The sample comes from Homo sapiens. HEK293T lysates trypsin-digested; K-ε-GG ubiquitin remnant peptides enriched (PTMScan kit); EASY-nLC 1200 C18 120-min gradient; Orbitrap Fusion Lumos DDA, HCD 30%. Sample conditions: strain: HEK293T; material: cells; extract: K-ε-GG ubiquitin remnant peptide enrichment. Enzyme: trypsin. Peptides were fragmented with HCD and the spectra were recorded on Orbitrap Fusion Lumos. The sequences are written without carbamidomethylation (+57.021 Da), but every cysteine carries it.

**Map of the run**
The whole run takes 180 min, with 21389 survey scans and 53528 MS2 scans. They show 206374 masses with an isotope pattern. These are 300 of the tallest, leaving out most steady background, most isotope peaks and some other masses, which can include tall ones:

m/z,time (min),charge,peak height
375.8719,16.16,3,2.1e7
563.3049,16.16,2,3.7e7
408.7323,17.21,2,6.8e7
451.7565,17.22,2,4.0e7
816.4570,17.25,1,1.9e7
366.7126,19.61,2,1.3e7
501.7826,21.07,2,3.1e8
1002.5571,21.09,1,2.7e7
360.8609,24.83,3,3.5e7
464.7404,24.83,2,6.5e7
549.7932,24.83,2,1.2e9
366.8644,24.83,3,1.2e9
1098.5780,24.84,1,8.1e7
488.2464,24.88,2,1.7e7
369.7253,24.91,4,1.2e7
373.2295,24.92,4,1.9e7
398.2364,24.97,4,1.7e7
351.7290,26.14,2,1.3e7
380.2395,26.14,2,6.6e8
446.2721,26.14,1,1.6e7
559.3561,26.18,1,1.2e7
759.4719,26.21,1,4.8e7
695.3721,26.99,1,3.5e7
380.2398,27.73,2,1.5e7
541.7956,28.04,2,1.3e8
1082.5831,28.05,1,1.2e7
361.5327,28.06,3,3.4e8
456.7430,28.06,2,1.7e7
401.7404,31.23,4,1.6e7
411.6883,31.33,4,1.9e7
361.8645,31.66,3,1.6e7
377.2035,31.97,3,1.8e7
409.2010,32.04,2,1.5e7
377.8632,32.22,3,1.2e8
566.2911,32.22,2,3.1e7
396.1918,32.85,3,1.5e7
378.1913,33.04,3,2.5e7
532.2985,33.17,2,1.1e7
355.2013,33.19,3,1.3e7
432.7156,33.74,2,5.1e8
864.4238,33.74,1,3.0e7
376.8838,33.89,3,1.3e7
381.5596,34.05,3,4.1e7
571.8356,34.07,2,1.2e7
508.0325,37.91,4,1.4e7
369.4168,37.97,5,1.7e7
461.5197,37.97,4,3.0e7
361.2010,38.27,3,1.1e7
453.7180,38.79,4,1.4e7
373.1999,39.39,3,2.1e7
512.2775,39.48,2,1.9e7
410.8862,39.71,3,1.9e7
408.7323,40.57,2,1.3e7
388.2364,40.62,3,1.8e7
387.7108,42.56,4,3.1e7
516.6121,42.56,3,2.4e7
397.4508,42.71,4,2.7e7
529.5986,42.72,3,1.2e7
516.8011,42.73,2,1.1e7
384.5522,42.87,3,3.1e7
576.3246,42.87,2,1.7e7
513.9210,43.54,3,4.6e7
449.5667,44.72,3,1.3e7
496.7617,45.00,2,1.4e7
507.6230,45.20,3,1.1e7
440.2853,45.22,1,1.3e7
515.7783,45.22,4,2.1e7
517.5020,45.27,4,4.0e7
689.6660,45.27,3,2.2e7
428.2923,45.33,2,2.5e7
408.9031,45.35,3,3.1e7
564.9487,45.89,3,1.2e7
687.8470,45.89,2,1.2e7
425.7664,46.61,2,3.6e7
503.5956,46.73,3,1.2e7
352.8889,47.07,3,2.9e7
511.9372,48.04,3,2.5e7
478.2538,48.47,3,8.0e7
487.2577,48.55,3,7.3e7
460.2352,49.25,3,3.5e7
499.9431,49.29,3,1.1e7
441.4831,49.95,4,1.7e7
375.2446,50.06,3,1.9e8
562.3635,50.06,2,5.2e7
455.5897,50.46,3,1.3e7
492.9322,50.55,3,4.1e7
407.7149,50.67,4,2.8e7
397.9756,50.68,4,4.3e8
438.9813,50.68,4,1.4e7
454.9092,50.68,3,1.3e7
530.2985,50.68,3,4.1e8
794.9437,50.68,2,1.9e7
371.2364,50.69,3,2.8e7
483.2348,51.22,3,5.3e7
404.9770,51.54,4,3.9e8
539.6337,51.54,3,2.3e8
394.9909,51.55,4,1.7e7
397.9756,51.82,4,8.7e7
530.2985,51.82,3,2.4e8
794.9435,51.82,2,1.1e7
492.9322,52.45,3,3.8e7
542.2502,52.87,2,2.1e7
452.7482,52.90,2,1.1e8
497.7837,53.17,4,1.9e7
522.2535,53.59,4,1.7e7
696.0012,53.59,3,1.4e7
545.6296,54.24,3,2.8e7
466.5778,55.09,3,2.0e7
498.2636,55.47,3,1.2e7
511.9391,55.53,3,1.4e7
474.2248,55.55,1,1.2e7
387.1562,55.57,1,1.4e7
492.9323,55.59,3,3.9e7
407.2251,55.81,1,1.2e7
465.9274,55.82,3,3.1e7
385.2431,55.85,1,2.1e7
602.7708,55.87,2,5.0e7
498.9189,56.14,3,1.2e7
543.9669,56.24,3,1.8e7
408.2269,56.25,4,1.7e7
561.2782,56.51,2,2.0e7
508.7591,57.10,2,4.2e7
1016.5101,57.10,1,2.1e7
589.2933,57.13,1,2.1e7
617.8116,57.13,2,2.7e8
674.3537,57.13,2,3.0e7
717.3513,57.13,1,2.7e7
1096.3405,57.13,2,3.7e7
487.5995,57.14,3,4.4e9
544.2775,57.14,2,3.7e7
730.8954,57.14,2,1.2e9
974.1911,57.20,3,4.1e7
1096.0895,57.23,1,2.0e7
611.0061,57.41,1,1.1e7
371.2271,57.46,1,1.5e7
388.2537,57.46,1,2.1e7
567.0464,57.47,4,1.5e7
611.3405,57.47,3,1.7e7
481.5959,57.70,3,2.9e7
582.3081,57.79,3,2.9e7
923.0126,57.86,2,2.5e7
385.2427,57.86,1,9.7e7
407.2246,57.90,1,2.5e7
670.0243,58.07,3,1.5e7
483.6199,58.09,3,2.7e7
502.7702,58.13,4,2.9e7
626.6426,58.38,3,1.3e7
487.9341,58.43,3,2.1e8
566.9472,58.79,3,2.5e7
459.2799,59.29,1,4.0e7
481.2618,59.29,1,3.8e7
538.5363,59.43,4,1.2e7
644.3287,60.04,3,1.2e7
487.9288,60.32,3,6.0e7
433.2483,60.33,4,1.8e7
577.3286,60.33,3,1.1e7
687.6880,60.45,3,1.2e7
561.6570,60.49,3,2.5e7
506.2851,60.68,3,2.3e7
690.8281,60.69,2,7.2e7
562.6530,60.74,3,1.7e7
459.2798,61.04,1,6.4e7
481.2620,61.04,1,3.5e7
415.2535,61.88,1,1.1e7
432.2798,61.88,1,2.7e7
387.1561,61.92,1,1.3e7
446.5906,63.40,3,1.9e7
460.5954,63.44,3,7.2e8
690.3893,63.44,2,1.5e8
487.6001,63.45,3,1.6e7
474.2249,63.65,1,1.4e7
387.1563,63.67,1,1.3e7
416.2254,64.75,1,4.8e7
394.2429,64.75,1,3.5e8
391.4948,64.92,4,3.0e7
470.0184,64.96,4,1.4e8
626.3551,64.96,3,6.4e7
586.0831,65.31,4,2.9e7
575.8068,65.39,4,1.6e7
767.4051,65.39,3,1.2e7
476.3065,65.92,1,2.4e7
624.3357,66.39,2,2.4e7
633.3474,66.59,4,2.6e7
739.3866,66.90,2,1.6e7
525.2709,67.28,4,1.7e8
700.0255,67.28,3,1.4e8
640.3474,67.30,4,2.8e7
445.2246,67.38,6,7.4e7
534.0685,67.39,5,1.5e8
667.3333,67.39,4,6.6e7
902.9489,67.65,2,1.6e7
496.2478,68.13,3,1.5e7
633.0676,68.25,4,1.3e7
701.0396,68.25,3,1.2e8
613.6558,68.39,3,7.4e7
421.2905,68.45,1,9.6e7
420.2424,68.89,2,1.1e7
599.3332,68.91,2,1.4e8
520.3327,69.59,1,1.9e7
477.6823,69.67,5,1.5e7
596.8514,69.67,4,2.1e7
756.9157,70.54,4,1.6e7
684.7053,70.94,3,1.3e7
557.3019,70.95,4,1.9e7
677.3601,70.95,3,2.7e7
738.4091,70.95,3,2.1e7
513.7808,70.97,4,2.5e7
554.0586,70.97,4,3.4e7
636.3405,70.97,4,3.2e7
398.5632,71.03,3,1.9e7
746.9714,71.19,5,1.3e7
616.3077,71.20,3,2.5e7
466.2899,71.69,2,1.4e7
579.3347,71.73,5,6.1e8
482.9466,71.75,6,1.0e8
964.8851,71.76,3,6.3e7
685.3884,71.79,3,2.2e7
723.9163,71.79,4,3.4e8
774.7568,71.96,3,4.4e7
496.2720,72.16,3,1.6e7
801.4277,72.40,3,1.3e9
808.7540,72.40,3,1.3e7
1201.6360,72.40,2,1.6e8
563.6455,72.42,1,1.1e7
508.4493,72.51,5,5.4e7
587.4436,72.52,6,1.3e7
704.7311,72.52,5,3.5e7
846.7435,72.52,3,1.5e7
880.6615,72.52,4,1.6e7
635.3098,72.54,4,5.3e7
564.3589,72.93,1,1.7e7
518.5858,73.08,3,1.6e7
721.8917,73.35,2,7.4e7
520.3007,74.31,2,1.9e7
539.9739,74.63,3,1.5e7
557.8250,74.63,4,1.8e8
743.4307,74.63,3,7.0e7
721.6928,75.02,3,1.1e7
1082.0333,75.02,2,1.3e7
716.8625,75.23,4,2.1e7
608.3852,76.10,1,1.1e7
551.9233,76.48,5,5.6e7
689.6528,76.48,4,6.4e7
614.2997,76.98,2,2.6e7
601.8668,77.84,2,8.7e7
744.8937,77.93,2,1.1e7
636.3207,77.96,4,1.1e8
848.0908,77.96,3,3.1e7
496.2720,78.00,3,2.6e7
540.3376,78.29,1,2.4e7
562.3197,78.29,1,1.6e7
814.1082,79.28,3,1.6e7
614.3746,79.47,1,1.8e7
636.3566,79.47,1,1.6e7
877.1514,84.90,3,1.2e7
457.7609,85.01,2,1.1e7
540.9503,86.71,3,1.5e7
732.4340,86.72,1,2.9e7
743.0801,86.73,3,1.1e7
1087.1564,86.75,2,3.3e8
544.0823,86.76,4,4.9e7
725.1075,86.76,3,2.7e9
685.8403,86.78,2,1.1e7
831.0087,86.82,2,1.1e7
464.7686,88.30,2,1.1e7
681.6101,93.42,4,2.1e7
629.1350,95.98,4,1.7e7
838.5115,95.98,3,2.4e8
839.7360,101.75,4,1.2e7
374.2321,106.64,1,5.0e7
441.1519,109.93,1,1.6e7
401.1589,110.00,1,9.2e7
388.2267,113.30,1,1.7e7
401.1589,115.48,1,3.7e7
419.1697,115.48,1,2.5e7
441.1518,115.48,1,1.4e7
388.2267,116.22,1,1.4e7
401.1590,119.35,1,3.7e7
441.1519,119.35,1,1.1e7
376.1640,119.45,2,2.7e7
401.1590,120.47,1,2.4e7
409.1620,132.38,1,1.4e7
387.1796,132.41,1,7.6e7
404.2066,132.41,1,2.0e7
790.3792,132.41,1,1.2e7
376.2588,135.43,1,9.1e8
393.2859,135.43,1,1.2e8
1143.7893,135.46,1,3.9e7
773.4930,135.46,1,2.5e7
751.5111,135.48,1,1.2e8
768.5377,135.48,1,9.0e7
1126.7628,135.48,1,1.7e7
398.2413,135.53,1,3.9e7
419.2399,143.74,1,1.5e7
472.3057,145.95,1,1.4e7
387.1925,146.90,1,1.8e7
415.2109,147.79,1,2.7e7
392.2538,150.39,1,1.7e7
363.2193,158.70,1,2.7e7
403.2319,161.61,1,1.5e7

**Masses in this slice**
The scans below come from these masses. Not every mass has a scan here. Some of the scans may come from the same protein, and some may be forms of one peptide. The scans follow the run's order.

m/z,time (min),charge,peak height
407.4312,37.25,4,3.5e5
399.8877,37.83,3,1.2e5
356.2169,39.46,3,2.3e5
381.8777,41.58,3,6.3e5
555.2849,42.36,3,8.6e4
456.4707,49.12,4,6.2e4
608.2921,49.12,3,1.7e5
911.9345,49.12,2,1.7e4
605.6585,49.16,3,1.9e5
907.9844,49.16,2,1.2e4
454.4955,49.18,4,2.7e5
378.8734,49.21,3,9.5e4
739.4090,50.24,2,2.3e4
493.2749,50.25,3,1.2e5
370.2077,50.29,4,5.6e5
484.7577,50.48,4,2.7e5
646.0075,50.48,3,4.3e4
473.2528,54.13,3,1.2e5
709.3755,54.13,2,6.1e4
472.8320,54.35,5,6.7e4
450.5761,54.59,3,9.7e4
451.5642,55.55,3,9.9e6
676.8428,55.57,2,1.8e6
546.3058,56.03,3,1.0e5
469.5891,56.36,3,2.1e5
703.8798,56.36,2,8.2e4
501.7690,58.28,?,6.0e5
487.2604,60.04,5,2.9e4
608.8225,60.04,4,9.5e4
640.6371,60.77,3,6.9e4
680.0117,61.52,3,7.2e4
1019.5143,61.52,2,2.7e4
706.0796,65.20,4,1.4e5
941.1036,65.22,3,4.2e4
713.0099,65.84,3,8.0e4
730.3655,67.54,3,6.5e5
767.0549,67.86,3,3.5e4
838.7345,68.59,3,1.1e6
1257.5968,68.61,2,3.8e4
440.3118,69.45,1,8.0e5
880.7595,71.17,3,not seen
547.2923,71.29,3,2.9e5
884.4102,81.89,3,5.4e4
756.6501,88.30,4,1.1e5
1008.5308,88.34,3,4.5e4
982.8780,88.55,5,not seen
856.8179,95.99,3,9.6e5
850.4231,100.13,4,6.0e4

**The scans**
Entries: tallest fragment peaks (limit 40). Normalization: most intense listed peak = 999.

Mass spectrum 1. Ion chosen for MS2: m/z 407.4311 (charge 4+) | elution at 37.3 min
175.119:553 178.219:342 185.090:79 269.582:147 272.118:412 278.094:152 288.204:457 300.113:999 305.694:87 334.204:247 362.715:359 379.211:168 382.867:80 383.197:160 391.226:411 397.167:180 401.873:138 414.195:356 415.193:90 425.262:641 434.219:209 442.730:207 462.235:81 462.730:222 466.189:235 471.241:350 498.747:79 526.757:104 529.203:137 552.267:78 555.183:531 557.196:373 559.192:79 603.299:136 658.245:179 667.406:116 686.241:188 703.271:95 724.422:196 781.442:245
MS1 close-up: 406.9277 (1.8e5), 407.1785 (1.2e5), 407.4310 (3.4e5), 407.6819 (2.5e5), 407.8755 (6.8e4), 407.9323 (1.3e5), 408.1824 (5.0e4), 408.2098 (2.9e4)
Ion assignments: no assignments
Best match: no peptide assigned

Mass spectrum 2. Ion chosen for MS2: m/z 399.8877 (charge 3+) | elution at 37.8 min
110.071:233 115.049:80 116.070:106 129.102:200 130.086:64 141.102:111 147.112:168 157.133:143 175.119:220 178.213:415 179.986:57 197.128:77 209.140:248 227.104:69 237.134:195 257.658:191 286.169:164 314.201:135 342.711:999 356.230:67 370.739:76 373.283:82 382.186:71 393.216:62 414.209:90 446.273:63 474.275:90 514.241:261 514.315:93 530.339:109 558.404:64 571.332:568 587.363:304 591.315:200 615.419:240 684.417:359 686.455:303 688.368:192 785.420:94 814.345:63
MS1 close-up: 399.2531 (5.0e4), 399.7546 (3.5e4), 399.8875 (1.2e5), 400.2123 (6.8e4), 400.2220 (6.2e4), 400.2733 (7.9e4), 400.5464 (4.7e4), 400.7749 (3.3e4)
Ion assignments: 110.071 imm H | 175.119 y(1) | 209.140 a(2) | 237.134 b(2) | 286.169 y(4)++ | 342.711 y(5)++ | 382.186 b(3)-H2O | 474.275 y(3) | 514.241 b(4) | 571.332 y(4) | 684.417 y(5)
Best match: HVYNLPK(gg)GR - 99%

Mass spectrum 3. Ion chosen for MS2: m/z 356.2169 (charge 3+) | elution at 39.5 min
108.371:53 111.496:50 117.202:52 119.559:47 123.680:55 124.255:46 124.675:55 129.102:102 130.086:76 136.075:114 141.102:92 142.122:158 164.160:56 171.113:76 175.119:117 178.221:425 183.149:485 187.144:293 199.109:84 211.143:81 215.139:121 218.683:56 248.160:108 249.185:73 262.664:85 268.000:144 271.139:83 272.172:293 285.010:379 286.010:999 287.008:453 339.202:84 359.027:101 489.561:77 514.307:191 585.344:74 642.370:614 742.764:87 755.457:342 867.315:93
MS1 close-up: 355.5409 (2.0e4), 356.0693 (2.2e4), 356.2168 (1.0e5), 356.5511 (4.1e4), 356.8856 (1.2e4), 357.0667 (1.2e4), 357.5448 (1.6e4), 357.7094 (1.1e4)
Ion assignments: 175.119 y(1) | 187.144 a(2) | 215.139 b(2) | 272.172 y(2) | 339.202 PIQ internal | 514.307 y(3) | 642.370 y(4) | 755.457 y(5)
Best match: ITPIQK(gg)PR - 99%

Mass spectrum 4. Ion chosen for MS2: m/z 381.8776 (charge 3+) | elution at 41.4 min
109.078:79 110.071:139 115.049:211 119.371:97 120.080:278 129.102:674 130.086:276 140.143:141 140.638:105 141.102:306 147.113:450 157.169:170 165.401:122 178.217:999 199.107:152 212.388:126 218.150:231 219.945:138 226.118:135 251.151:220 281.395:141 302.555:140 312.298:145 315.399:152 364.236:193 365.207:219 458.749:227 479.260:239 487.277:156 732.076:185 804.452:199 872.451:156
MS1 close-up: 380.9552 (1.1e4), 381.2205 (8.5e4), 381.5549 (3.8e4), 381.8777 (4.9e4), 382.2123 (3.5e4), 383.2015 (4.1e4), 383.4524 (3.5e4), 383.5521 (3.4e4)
Ion assignments: no assignments
Best match: no reliable match

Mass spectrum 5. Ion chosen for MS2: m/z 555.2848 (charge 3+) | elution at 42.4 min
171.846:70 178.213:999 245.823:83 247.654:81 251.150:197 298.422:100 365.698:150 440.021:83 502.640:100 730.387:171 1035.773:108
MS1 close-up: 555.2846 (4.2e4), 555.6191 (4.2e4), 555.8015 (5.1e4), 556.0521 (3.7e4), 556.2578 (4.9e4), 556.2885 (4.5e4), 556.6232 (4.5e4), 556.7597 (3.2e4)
Ion assignments: 251.150 b(2) | 365.698 y(5)++ | 730.387 y(5)
Best match: LHPGELADTPK(gg)SER - 60%

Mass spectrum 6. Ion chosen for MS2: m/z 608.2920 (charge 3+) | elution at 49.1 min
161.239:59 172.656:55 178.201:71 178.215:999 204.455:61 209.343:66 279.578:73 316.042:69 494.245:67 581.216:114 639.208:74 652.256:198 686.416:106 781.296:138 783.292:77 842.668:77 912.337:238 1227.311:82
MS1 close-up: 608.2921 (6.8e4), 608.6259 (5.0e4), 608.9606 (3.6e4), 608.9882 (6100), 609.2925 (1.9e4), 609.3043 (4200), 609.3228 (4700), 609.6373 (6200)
Ion assignments: 581.216 y(4) | 652.256 y(5) | 781.296 y(6) | 912.337 y(7)
Best match: K(gg)AVEQLKMEACMDR - 50% or KAVEQLK(gg)MEACMDR - 35%
These differ only in where the modification sits.

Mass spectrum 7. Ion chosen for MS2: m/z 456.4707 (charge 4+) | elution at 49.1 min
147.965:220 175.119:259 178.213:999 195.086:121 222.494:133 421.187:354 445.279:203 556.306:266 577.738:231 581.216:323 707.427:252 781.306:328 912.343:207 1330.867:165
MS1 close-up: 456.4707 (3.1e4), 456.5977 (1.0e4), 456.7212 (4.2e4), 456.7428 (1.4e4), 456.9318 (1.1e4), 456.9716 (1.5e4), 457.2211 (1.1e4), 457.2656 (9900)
Ion assignments: 175.119 y(1) | 421.187 y(3) | 556.306 b(5) | 577.738 y(8)++ | 581.216 y(4) | 781.306 y(6) | 912.343 y(7)
Best match: KAVEQLK(gg)MEACMDR - 95% or K(gg)AVEQLKMEACMDR - 5%
These differ only in where the modification sits.

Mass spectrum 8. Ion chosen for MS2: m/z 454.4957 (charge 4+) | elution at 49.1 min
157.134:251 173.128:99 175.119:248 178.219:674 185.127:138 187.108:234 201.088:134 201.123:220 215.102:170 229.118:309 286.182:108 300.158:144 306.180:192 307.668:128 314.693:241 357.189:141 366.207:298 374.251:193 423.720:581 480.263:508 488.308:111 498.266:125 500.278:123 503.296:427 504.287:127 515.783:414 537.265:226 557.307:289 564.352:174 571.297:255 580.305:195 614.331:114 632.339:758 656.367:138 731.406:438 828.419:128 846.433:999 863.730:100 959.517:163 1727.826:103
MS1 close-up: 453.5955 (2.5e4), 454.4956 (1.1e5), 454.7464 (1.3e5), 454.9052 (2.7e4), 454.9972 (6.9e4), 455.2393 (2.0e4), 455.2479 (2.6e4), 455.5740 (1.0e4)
Ion assignments: 157.134 AI-CO internal | 173.128 a(2) | 175.119 y(1) | 185.127 AI internal | 187.108 DV-CO internal | 201.088 EA internal | 201.123 b(2) | 215.102 DV internal | 229.118 VE internal | 300.158 VEA internal | 307.668 y(5)-H2O++ | 357.189 NK(gg) internal | 366.207 y(6)++ | 374.251 y(3) | 423.720 y(7)++ | 480.263 y(8)++ | 503.296 y(4) | 515.783 y(9)++ | 557.307 b(4) | 571.297 y(10)-H2O++ | 580.305 y(10)++ | 614.331 y(5)-H2O | 632.339 y(5) | 656.367 b(5) | 731.406 y(6) | 828.419 y(7)-H2O | 846.433 y(7) | 959.517 y(8)
Best match: LSNK(gg)VEAIDVEEAKR - 99%

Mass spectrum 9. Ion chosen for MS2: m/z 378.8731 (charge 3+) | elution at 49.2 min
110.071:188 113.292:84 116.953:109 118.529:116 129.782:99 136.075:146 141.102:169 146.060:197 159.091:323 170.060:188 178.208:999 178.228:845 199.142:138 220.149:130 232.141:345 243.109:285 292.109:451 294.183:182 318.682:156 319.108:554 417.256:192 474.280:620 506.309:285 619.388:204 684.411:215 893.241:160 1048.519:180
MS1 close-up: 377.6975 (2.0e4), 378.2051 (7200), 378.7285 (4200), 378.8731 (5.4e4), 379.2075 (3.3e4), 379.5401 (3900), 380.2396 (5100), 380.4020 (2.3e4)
Ion assignments: 136.075 imm Y | 159.091 imm W | 232.141 y(2) | 294.183 y(4)++ | 474.280 y(3) | 684.411 y(5)
Best match: WYTPIK(gg)GR - 85%

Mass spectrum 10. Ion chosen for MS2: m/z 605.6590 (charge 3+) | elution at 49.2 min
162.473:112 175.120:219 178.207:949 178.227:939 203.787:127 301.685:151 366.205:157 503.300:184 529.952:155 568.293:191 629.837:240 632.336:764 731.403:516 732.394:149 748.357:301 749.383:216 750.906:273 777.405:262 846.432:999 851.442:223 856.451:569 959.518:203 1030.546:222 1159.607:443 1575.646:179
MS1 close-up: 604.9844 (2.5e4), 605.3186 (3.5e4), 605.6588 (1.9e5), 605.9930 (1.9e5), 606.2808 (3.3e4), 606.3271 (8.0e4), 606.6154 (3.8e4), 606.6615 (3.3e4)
The same neutral mass as scan 8, in a different charge state and at about the same time. The peaks in common include scan 8's y(1), y(4), y(5), y(6), y(6)++, y(7) and y(8).
Ion assignments: 175.120 y(1) | 366.205 y(6)++ | 503.300 y(4) | 629.837 y(11)++ | 632.336 y(5) | 731.403 y(6) | 748.357 b(13)-NH3++ | 750.906 y(12)++ | 846.432 y(7) | 851.442 y(14)++ | 856.451 b(7) | 959.518 y(8) | 1030.546 y(9) | 1159.607 y(10)
Best match: LSNK(gg)VEAIDVEEAKR - 99%

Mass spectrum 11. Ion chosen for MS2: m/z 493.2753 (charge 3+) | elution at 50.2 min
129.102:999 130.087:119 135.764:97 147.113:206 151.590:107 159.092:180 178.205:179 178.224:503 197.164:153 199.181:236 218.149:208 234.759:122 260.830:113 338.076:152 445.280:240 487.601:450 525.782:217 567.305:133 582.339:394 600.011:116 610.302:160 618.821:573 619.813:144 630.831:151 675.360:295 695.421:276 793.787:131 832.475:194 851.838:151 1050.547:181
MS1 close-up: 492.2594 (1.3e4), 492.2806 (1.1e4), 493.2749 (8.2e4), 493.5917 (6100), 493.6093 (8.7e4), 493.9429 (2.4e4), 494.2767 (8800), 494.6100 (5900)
Ion assignments: 129.102 y(1)-H2O | 130.087 y(1)-NH3 | 147.113 y(1) | 159.092 imm W | 218.149 y(2) | 445.280 y(4) | 487.601 prec-NH3+++ | 525.782 y(9)++ | 582.339 y(5) | 610.302 y(10)-NH3++ | 618.821 y(10)++ | 630.831 b(10)++ | 675.360 y(11)++ | 695.421 y(6) | 832.475 y(7) | 1050.547 y(9)
Best match: KLWSMHLHVQAK - 99%

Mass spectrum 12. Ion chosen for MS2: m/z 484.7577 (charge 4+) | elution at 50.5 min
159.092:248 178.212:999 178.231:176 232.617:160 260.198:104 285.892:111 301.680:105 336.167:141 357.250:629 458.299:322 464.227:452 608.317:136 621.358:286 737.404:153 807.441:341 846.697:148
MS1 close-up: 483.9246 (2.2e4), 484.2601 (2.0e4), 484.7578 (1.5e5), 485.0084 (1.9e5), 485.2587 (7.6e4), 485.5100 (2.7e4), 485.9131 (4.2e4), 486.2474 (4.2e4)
Ion assignments: 159.092 imm W | 232.617 b(4)++ | 260.198 y(2) | 336.167 b(3) | 357.250 y(3) | 458.299 y(4) | 464.227 b(4) | 621.358 y(5) | 807.441 y(6)
Best match: PTHQPPQTK(gg)WYTPIK - 99%

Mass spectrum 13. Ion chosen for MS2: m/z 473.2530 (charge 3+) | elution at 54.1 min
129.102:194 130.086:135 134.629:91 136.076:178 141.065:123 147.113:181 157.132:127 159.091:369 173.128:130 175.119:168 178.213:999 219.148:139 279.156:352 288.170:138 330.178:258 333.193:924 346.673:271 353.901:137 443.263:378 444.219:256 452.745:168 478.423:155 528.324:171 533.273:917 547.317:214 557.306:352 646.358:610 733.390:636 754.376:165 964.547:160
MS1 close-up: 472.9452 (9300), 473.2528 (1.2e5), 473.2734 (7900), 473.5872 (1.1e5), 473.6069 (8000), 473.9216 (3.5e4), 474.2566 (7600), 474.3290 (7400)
Ion assignments: 129.102 y(1)-H2O | 130.086 y(1)-NH3 | 147.113 y(1) | 159.091 imm W | 279.156 b(4)++ | 330.178 b(2) | 333.193 y(2) | 443.263 b(3) | 533.273 y(4) | 557.306 b(4) | 646.358 y(5) | 733.390 y(6)
Best match: K(gg)SLNQSLAEWK - 99%

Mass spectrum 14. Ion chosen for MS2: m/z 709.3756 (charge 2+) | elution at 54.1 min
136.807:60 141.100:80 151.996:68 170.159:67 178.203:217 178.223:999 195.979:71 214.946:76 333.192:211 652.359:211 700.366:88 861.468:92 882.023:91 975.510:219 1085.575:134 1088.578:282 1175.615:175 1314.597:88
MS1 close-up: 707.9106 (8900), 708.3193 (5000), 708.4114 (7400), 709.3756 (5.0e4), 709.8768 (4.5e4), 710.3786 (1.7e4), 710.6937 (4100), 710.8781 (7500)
Ion assignments: 333.192 y(2) | 700.366 prec-H2O++ | 1085.575 b(9) | 1088.578 y(9) | 1175.615 y(10)
Best match: K(gg)SLNQSLAEWK - 90%

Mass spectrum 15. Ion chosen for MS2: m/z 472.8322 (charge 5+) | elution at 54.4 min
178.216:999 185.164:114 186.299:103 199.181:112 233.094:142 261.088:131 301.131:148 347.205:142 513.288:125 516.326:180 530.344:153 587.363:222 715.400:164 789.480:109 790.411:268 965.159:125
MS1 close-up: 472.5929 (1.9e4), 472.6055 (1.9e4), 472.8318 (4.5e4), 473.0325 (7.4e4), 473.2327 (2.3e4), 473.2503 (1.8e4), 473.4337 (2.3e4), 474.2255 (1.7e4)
Ion assignments: 233.094 a(2) | 261.088 b(2) | 516.326 y(3) | 587.363 y(4) | 715.400 y(12)++
Best match: MEEDPDDVPHGHITSLAVK(gg)R - 60%

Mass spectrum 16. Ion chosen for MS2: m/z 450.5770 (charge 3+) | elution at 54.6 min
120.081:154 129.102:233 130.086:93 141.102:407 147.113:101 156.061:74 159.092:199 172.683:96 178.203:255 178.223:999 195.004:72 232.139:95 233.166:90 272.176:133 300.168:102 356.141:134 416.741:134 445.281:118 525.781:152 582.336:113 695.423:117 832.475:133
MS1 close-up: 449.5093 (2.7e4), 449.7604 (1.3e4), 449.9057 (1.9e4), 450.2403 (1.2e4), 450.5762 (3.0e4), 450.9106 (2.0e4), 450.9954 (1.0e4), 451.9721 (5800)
Relative to scan 11, the neutral mass is about 128.09 Da lighter. Shared peaks include scan 11's y(1), y(4), y(5), y(6), y(7) and y(9)++.
Ion assignments: 129.102 y(1)-H2O | 130.086 y(1)-NH3 | 147.113 y(1) | 159.092 imm W | 272.176 a(2) | 300.168 b(2) | 356.141 SMH internal | 416.741 y(7)++ | 445.281 y(4) | 525.781 y(9)++ | 582.336 y(5) | 695.423 y(6) | 832.475 y(7)
Best match: LWSMHLHVQAK - 99%

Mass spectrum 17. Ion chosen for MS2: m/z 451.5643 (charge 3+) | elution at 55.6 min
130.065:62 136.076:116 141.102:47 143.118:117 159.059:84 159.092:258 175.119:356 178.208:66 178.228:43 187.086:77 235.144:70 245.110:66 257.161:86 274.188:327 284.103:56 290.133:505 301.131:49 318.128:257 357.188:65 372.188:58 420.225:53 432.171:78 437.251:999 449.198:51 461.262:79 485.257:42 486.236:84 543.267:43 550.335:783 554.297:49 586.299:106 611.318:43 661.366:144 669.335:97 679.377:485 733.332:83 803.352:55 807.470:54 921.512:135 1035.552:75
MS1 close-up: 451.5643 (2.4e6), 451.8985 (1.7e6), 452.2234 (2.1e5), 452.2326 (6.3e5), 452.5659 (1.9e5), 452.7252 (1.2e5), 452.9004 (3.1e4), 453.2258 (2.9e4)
Ion assignments: 136.076 imm Y | 159.092 imm W | 175.119 y(1) | 257.161 y(2)-NH3 | 274.188 y(2) | 290.133 a(2) | 301.131 WN internal | 318.128 b(2) | 357.188 NK(gg) internal | 372.188 K(gg)E internal | 420.225 y(3)-NH3 | 432.171 b(3) | 437.251 y(3) | 461.262 y(6)++ | 543.267 WNK(gg) internal | 550.335 y(4) | 611.318 y(8)++ | 661.366 y(5)-H2O | 679.377 y(5) | 803.352 b(5) | 921.512 y(6) | 1035.552 y(7)
Best match: MWNK(gg)ELYVR - 99%

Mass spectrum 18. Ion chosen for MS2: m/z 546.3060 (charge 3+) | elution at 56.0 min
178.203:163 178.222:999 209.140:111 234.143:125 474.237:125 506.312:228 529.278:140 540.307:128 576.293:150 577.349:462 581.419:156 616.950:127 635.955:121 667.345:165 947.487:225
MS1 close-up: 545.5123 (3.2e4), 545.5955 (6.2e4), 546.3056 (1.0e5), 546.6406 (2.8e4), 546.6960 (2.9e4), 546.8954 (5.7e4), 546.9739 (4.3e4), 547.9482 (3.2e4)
Ion assignments: 209.140 a(2) | 234.143 y(2) | 474.237 y(7)++ | 506.312 b(5) | 540.307 prec-H2O+++ | 577.349 b(6) | 947.487 y(7)
Best match: HVVLGAIENK(gg)VESK - 85%

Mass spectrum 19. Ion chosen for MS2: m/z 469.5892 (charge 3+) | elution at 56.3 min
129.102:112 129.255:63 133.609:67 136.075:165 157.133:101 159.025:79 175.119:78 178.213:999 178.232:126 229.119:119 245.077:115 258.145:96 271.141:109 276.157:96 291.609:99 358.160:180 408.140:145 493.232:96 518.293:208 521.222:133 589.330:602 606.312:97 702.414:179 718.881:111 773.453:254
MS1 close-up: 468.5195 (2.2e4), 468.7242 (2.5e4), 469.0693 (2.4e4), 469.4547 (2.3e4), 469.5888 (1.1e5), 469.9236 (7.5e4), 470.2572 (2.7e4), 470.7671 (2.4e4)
Ion assignments: 129.102 y(1)-H2O | 136.075 imm Y | 229.119 b(2) | 245.077 DE internal | 258.145 y(2)-H2O | 276.157 y(2) | 358.160 b(3) | 408.140 DEY internal | 493.232 a(4) | 518.293 y(3) | 521.222 b(4) | 589.330 y(4) | 702.414 y(5) | 773.453 y(6)
Best match: LDEYIAIAK(gg)EK - 99%

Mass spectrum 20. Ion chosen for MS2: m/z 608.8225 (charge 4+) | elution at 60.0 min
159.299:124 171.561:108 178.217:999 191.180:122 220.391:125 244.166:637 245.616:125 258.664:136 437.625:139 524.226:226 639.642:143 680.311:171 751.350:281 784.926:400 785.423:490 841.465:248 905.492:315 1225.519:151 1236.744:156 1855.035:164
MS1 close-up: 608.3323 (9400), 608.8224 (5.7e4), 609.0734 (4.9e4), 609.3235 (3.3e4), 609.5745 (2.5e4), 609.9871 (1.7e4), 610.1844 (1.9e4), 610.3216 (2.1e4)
Ion assignments: 244.166 y(2) | 524.226 b(5) | 680.311 b(7) | 751.350 b(8) | 784.926 y(13)++ | 785.423 y(13)++ iso1 | 841.465 y(14)++ | 905.492 y(16)++
Best match: GHNTNVGAIVFHPK(gg)STVSLDPK - 90%

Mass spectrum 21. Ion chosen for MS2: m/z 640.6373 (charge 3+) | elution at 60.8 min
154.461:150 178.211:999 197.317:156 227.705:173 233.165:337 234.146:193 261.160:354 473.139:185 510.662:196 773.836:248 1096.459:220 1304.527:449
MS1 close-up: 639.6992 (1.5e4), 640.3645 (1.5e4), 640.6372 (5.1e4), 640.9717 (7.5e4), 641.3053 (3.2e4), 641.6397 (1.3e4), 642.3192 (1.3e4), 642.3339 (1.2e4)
Ion assignments: 233.165 a(2) | 234.146 y(2) | 261.160 b(2) | 773.836 y(11)++ | 1304.527 y(10)
Best match: FLIK(gg)NCNDFQYESK - 90%

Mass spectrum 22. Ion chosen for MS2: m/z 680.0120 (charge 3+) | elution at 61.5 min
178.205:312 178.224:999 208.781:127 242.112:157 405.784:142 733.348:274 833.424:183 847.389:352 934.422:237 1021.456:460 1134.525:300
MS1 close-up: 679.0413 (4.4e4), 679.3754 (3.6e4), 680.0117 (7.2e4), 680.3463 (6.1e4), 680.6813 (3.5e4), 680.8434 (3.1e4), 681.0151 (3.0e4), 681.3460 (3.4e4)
Ion assignments: 242.112 b(3)-H2O | 733.348 y(6) | 847.389 y(7) | 934.422 y(8) | 1021.456 y(9)
Best match: ASTLAK(gg)FALSSNSQDEVR - 90%

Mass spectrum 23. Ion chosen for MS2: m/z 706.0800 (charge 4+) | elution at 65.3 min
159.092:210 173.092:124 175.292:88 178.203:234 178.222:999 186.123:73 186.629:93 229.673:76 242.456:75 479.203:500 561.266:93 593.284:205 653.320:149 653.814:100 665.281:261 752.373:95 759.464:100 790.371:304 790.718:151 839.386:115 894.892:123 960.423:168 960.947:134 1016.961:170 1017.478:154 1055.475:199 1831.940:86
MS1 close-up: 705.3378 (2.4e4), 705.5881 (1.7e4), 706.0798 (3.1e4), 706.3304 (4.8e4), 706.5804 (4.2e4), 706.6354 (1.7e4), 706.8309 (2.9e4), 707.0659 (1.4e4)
Ion assignments: 159.092 imm W | 173.092 a(2) | 479.203 y(4) | 653.320 y(10)++ | 665.281 y(5) | 839.386 y(13)++ | 894.892 y(14)-NH3++ | 960.423 y(15)++ | 1016.961 y(16)++ | 1055.475 y(8)
Best match: EATSTGK(gg)LNQENEHIYNLWCSGR - 90%

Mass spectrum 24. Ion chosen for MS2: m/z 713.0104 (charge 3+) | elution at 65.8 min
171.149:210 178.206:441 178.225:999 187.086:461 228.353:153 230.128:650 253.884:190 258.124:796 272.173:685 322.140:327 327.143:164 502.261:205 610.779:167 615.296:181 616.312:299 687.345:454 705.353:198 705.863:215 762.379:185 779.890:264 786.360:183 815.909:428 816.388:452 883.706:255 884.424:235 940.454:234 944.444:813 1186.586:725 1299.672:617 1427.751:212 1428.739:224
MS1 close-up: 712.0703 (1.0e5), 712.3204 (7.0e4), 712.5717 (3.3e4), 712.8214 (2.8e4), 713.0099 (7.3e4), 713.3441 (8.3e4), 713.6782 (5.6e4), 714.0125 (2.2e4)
Ion assignments: 230.128 a(2) | 258.124 b(2) | 272.173 y(2) | 322.140 SYA internal | 327.143 b(3)-H2O | 502.261 y(4) | 616.312 y(5) | 687.345 y(6) | 705.863 y(11)-NH3++ | 779.890 y(12)++ | 816.388 y(7) | 940.454 y(15)++ | 944.444 y(8) | 1186.586 y(9) | 1299.672 y(10)
Best match: AWSYAMQLK(gg)QEANTEPR - 99%

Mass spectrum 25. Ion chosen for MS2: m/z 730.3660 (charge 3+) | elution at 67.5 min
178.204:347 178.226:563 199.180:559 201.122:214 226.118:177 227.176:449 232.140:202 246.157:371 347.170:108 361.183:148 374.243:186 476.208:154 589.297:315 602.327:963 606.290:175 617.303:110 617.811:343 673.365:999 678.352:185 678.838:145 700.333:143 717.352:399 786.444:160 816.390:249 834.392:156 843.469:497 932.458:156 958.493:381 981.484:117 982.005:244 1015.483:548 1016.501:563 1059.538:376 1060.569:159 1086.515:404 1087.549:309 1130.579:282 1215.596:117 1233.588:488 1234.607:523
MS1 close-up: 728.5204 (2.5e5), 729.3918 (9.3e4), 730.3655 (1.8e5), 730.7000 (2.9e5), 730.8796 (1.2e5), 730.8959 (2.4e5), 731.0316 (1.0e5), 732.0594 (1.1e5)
Ion assignments: 201.122 a(2) | 246.157 y(2) | 361.183 y(3) | 602.327 y(6) | 606.290 K(gg)YEA internal | 617.303 b(4)-NH3 | 673.365 y(7) | 678.352 y(14)++ | 786.444 y(8) | 816.390 b(6)-H2O | 834.392 b(6) | 843.469 y(9) | 958.493 y(10) | 1059.538 y(11) | 1130.579 y(12)
Best match: EVK(gg)YEAPQATDGLAGALDAR - 99%

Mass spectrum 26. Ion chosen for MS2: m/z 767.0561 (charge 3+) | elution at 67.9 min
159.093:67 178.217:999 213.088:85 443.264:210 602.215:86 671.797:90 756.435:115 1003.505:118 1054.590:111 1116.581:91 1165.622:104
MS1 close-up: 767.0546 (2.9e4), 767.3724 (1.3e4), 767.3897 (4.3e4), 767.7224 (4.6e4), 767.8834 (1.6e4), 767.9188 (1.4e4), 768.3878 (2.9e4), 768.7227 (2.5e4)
Ion assignments: 159.093 imm W | 443.264 y(4) | 756.435 y(6) | 1054.590 y(10)
Best match: MGVSGPSGSDLWAGAAVAK(gg)PQAK - 60%

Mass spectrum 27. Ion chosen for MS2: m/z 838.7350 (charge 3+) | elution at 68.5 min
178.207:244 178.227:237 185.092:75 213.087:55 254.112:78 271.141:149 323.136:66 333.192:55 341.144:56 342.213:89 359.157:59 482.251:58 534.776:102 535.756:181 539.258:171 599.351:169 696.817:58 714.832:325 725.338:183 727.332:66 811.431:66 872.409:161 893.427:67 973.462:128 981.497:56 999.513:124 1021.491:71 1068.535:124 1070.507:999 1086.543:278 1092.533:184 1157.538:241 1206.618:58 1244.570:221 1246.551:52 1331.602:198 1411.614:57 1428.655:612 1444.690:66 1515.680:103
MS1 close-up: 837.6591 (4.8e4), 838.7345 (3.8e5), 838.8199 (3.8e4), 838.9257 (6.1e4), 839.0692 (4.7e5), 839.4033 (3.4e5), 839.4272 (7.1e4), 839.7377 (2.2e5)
Ion assignments: 185.092 SP internal | 213.087 PD internal | 342.213 b(2) | 359.157 SPSS internal | 535.756 y(8)++ | 539.258 y(4) | 599.351 b(5) | 714.832 y(12)++ | 725.338 y(5) | 811.431 b(7) | 872.409 y(6) | 973.462 y(7) | 981.497 b(9)-H2O | 999.513 b(9) | 1068.535 b(10)-H2O | 1070.507 y(8) | 1086.543 b(10) | 1157.538 y(9) | 1244.570 y(10) | 1331.602 y(11) | 1428.655 y(12) | 1444.690 b(14) | 1515.680 y(13)
Best match: VK(gg)LGSPDSTSPSSSPTFWNYSR - 99%

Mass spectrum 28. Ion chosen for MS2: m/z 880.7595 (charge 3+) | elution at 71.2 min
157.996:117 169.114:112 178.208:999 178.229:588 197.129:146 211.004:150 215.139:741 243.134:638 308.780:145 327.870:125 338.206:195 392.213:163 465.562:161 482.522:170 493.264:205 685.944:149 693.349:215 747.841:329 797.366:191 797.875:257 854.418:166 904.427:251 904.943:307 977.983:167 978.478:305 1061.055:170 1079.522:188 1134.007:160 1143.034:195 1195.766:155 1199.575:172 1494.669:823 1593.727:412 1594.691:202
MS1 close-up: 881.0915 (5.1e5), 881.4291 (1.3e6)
Ion assignments: 215.139 a(2) | 243.134 b(2) | 338.206 b(3)-H2O | 392.213 y(4) | 493.264 y(5) | 693.349 y(7) | 747.841 y(14)++ | 797.366 y(15)++ | 797.875 y(15)++ iso1 | 904.427 y(17)++ | 977.983 y(18)++ | 978.478 y(18)++ iso1 | 1134.007 y(21)-H2O++ | 1143.034 y(21)++ | 1199.575 y(22)++ | 1494.669 y(14) | 1593.727 y(15)
Best match: ELLESNFTLVGDDGTNK(gg)EATSTGK - 90%

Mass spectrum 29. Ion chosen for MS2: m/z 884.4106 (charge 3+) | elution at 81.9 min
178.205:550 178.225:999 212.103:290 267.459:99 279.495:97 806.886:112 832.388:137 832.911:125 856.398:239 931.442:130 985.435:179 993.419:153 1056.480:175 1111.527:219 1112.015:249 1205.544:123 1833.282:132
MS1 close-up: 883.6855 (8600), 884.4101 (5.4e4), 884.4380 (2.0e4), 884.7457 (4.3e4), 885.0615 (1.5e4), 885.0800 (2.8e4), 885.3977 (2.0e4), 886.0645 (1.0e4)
Ion assignments: 806.886 y(14)++ | 856.398 y(8) | 985.435 y(9) | 1056.480 y(10) | 1111.527 y(19)++
Best match: AFPNPYADYNK(gg)SLAEGYFDAAGR - 60%

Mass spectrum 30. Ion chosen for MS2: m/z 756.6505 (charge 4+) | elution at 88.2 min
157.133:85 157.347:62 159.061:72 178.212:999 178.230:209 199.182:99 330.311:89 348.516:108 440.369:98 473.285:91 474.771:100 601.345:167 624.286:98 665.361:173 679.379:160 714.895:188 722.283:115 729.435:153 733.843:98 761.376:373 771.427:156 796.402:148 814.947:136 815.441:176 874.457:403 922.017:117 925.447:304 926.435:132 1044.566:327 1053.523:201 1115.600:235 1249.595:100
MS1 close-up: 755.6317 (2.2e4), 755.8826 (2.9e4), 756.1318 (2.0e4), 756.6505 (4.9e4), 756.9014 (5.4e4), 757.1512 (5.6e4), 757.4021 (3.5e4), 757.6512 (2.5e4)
Ion assignments: 473.285 y(4) | 601.345 y(5) | 665.361 b(6) | 679.379 y(11)++ | 714.895 y(12)++ | 761.376 y(6) | 771.427 y(13)++ | 796.402 b(7) | 814.947 y(14)++ | 874.457 y(7) | 922.017 y(16)++ | 925.447 b(8) | 1044.566 y(9) | 1053.523 b(9) | 1115.600 y(10)
Best match: SVLHEVMEQQTLSIAK(gg)AGIICQLNAR - 99%

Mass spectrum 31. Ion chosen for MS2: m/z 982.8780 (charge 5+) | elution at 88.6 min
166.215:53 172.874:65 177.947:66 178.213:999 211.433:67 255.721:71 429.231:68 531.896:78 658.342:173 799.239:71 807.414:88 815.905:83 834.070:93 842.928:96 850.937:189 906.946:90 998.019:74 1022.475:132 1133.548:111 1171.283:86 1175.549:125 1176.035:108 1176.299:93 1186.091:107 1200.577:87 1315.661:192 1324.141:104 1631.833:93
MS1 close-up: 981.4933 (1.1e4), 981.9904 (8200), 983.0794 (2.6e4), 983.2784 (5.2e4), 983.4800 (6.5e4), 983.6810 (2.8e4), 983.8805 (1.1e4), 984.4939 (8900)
Ion assignments: 658.342 y(10)++ | 807.414 y(13)++ | 815.905 b(13)++ | 850.937 y(14)++ | 1200.577 b(20)++ | 1315.661 y(10)
Best match: TFTSQHFVQTPNK(gg)PDVTNENVFCIYQSAINPPHYELIYQR - 60%

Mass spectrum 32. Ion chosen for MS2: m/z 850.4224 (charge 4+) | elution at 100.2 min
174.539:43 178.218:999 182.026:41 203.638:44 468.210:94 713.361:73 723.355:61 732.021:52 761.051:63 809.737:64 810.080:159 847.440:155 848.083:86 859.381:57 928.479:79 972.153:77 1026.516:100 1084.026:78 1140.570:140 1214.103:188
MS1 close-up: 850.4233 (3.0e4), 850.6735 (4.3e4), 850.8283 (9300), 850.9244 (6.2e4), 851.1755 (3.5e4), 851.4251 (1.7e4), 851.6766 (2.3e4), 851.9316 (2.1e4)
Ion assignments: 468.210 b(5)-H2O | 809.737 y(20)+++ | 847.440 y(21)+++ | 859.381 b(8) | 1026.516 y(17)++ | 1084.026 y(18)++ | 1140.570 y(19)++ | 1214.103 y(20)++
Best match: (ac)-AVDSAMELLFLDTFK(gg)HPSAEQSSHIDVVR - 60%

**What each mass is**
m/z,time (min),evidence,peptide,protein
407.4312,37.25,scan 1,unknown,-
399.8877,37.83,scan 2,HVYNLPK(gg)GR,TMEM209
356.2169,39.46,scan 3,ITPIQK(gg)PR,SMARCA4
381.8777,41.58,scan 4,unknown,-
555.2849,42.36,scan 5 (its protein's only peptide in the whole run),LHPGELADTPK(gg)SER (uncertain),"MTF2, if the peptide is right (rests on one peptide)"
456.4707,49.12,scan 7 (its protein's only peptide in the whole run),KAVEQLK(gg)MEACMDR (site uncertain),GNG4 (rests on one peptide)
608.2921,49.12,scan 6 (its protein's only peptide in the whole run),K(gg)AVEQLKMEACMDR (site uncertain),GNG4 (rests on one peptide)
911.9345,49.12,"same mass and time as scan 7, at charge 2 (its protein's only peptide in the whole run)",KAVEQLK(gg)MEACMDR (site uncertain),GNG4 (rests on one peptide)
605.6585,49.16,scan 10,LSNK(gg)VEAIDVEEAKR,MCM4
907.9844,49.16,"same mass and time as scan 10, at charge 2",LSNK(gg)VEAIDVEEAKR,MCM4
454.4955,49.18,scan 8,LSNK(gg)VEAIDVEEAKR,MCM4
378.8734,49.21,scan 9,WYTPIK(gg)GR,ANTXR2
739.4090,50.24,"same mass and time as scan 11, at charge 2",KLWSMHLHVQAK,VIRMA
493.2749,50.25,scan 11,KLWSMHLHVQAK,VIRMA
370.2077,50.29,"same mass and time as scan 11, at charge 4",KLWSMHLHVQAK,VIRMA
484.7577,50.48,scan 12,PTHQPPQTK(gg)WYTPIK,ANTXR2
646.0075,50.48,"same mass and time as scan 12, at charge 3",PTHQPPQTK(gg)WYTPIK,ANTXR2
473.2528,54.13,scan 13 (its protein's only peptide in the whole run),K(gg)SLNQSLAEWK,ATP1B3 (rests on one peptide)
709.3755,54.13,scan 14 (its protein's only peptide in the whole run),K(gg)SLNQSLAEWK,ATP1B3 (rests on one peptide)
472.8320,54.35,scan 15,MEEDPDDVPHGHITSLAVK(gg)R (uncertain),"NAA10, if the peptide is right"
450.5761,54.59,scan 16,LWSMHLHVQAK,VIRMA
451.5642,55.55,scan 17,MWNK(gg)ELYVR,USP24
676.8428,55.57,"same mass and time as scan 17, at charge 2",MWNK(gg)ELYVR,USP24
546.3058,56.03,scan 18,HVVLGAIENK(gg)VESK,NAA10
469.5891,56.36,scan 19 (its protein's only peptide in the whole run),LDEYIAIAK(gg)EK,RCOR1 (or a close relative) (rests on one peptide)
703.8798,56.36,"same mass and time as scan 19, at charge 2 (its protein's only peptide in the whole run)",LDEYIAIAK(gg)EK,RCOR1 (or a close relative) (rests on one peptide)
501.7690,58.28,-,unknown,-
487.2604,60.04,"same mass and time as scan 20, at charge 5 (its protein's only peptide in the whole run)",GHNTNVGAIVFHPK(gg)STVSLDPK,PRPF4 (rests on one peptide)
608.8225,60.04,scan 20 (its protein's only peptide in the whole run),GHNTNVGAIVFHPK(gg)STVSLDPK,PRPF4 (rests on one peptide)
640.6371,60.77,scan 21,FLIK(gg)NCNDFQYESK,YWHAH
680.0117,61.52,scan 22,ASTLAK(gg)FALSSNSQDEVR,HMGCR
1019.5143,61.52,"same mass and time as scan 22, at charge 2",ASTLAK(gg)FALSSNSQDEVR,HMGCR
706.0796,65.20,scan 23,EATSTGK(gg)LNQENEHIYNLWCSGR,CCDC47
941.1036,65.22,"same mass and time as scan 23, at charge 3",EATSTGK(gg)LNQENEHIYNLWCSGR,CCDC47
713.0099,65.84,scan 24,AWSYAMQLK(gg)QEANTEPR,SRP68
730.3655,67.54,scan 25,EVK(gg)YEAPQATDGLAGALDAR,TOM1
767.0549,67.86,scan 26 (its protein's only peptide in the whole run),MGVSGPSGSDLWAGAAVAK(gg)PQAK (uncertain),"PASK, if the peptide is right (rests on one peptide)"
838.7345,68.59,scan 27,VK(gg)LGSPDSTSPSSSPTFWNYSR,TMEM209
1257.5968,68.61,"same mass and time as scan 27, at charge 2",VK(gg)LGSPDSTSPSSSPTFWNYSR,TMEM209
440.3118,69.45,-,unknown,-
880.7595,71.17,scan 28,ELLESNFTLVGDDGTNK(gg)EATSTGK,CCDC47
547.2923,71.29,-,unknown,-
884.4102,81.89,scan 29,AFPNPYADYNK(gg)SLAEGYFDAAGR (uncertain),"LANCL1, if the peptide is right"
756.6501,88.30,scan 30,SVLHEVMEQQTLSIAK(gg)AGIICQLNAR,MCM4
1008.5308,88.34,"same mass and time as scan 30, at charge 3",SVLHEVMEQQTLSIAK(gg)AGIICQLNAR,MCM4
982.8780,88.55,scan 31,TFTSQHFVQTPNK(gg)PDVTNENVFCIYQSAINPPHYELIYQR (uncertain),"TMEM209, if the peptide is right"
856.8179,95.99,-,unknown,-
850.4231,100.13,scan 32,(ac)-AVDSAMELLFLDTFK(gg)HPSAEQSSHIDVVR (uncertain),"VIRMA, if the peptide is right"

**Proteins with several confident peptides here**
- Scans 2 and 27: 2 peptides of Transmembrane protein 209 (TMEM209, Q96SK2). These scans cover residues 256-277 and 513-521 of its 561 residues. Scan 31 may belong here too.
- Scans 8, 10 and 30: 2 peptides of DNA replication licensing factor MCM4 (MCM4, P33991). These scans cover residues 585-610 and 749-763 of its 863 residues.
- Scans 9 and 12: 2 peptides of Anthrax toxin receptor 2 (ANTXR2, P58335). These scans cover residues 435-451 of its 489 residues.
- Scans 11 and 16: 2 peptides of Protein virilizer homolog (VIRMA, Q69YN4). These scans cover residues 1145-1156 of its 1812 residues. Scan 32 may belong here too.
- Scans 23 and 28: 2 peptides of PAT complex subunit CCDC47 (CCDC47, Q96A33). These scans cover residues 173-212 of its 483 residues.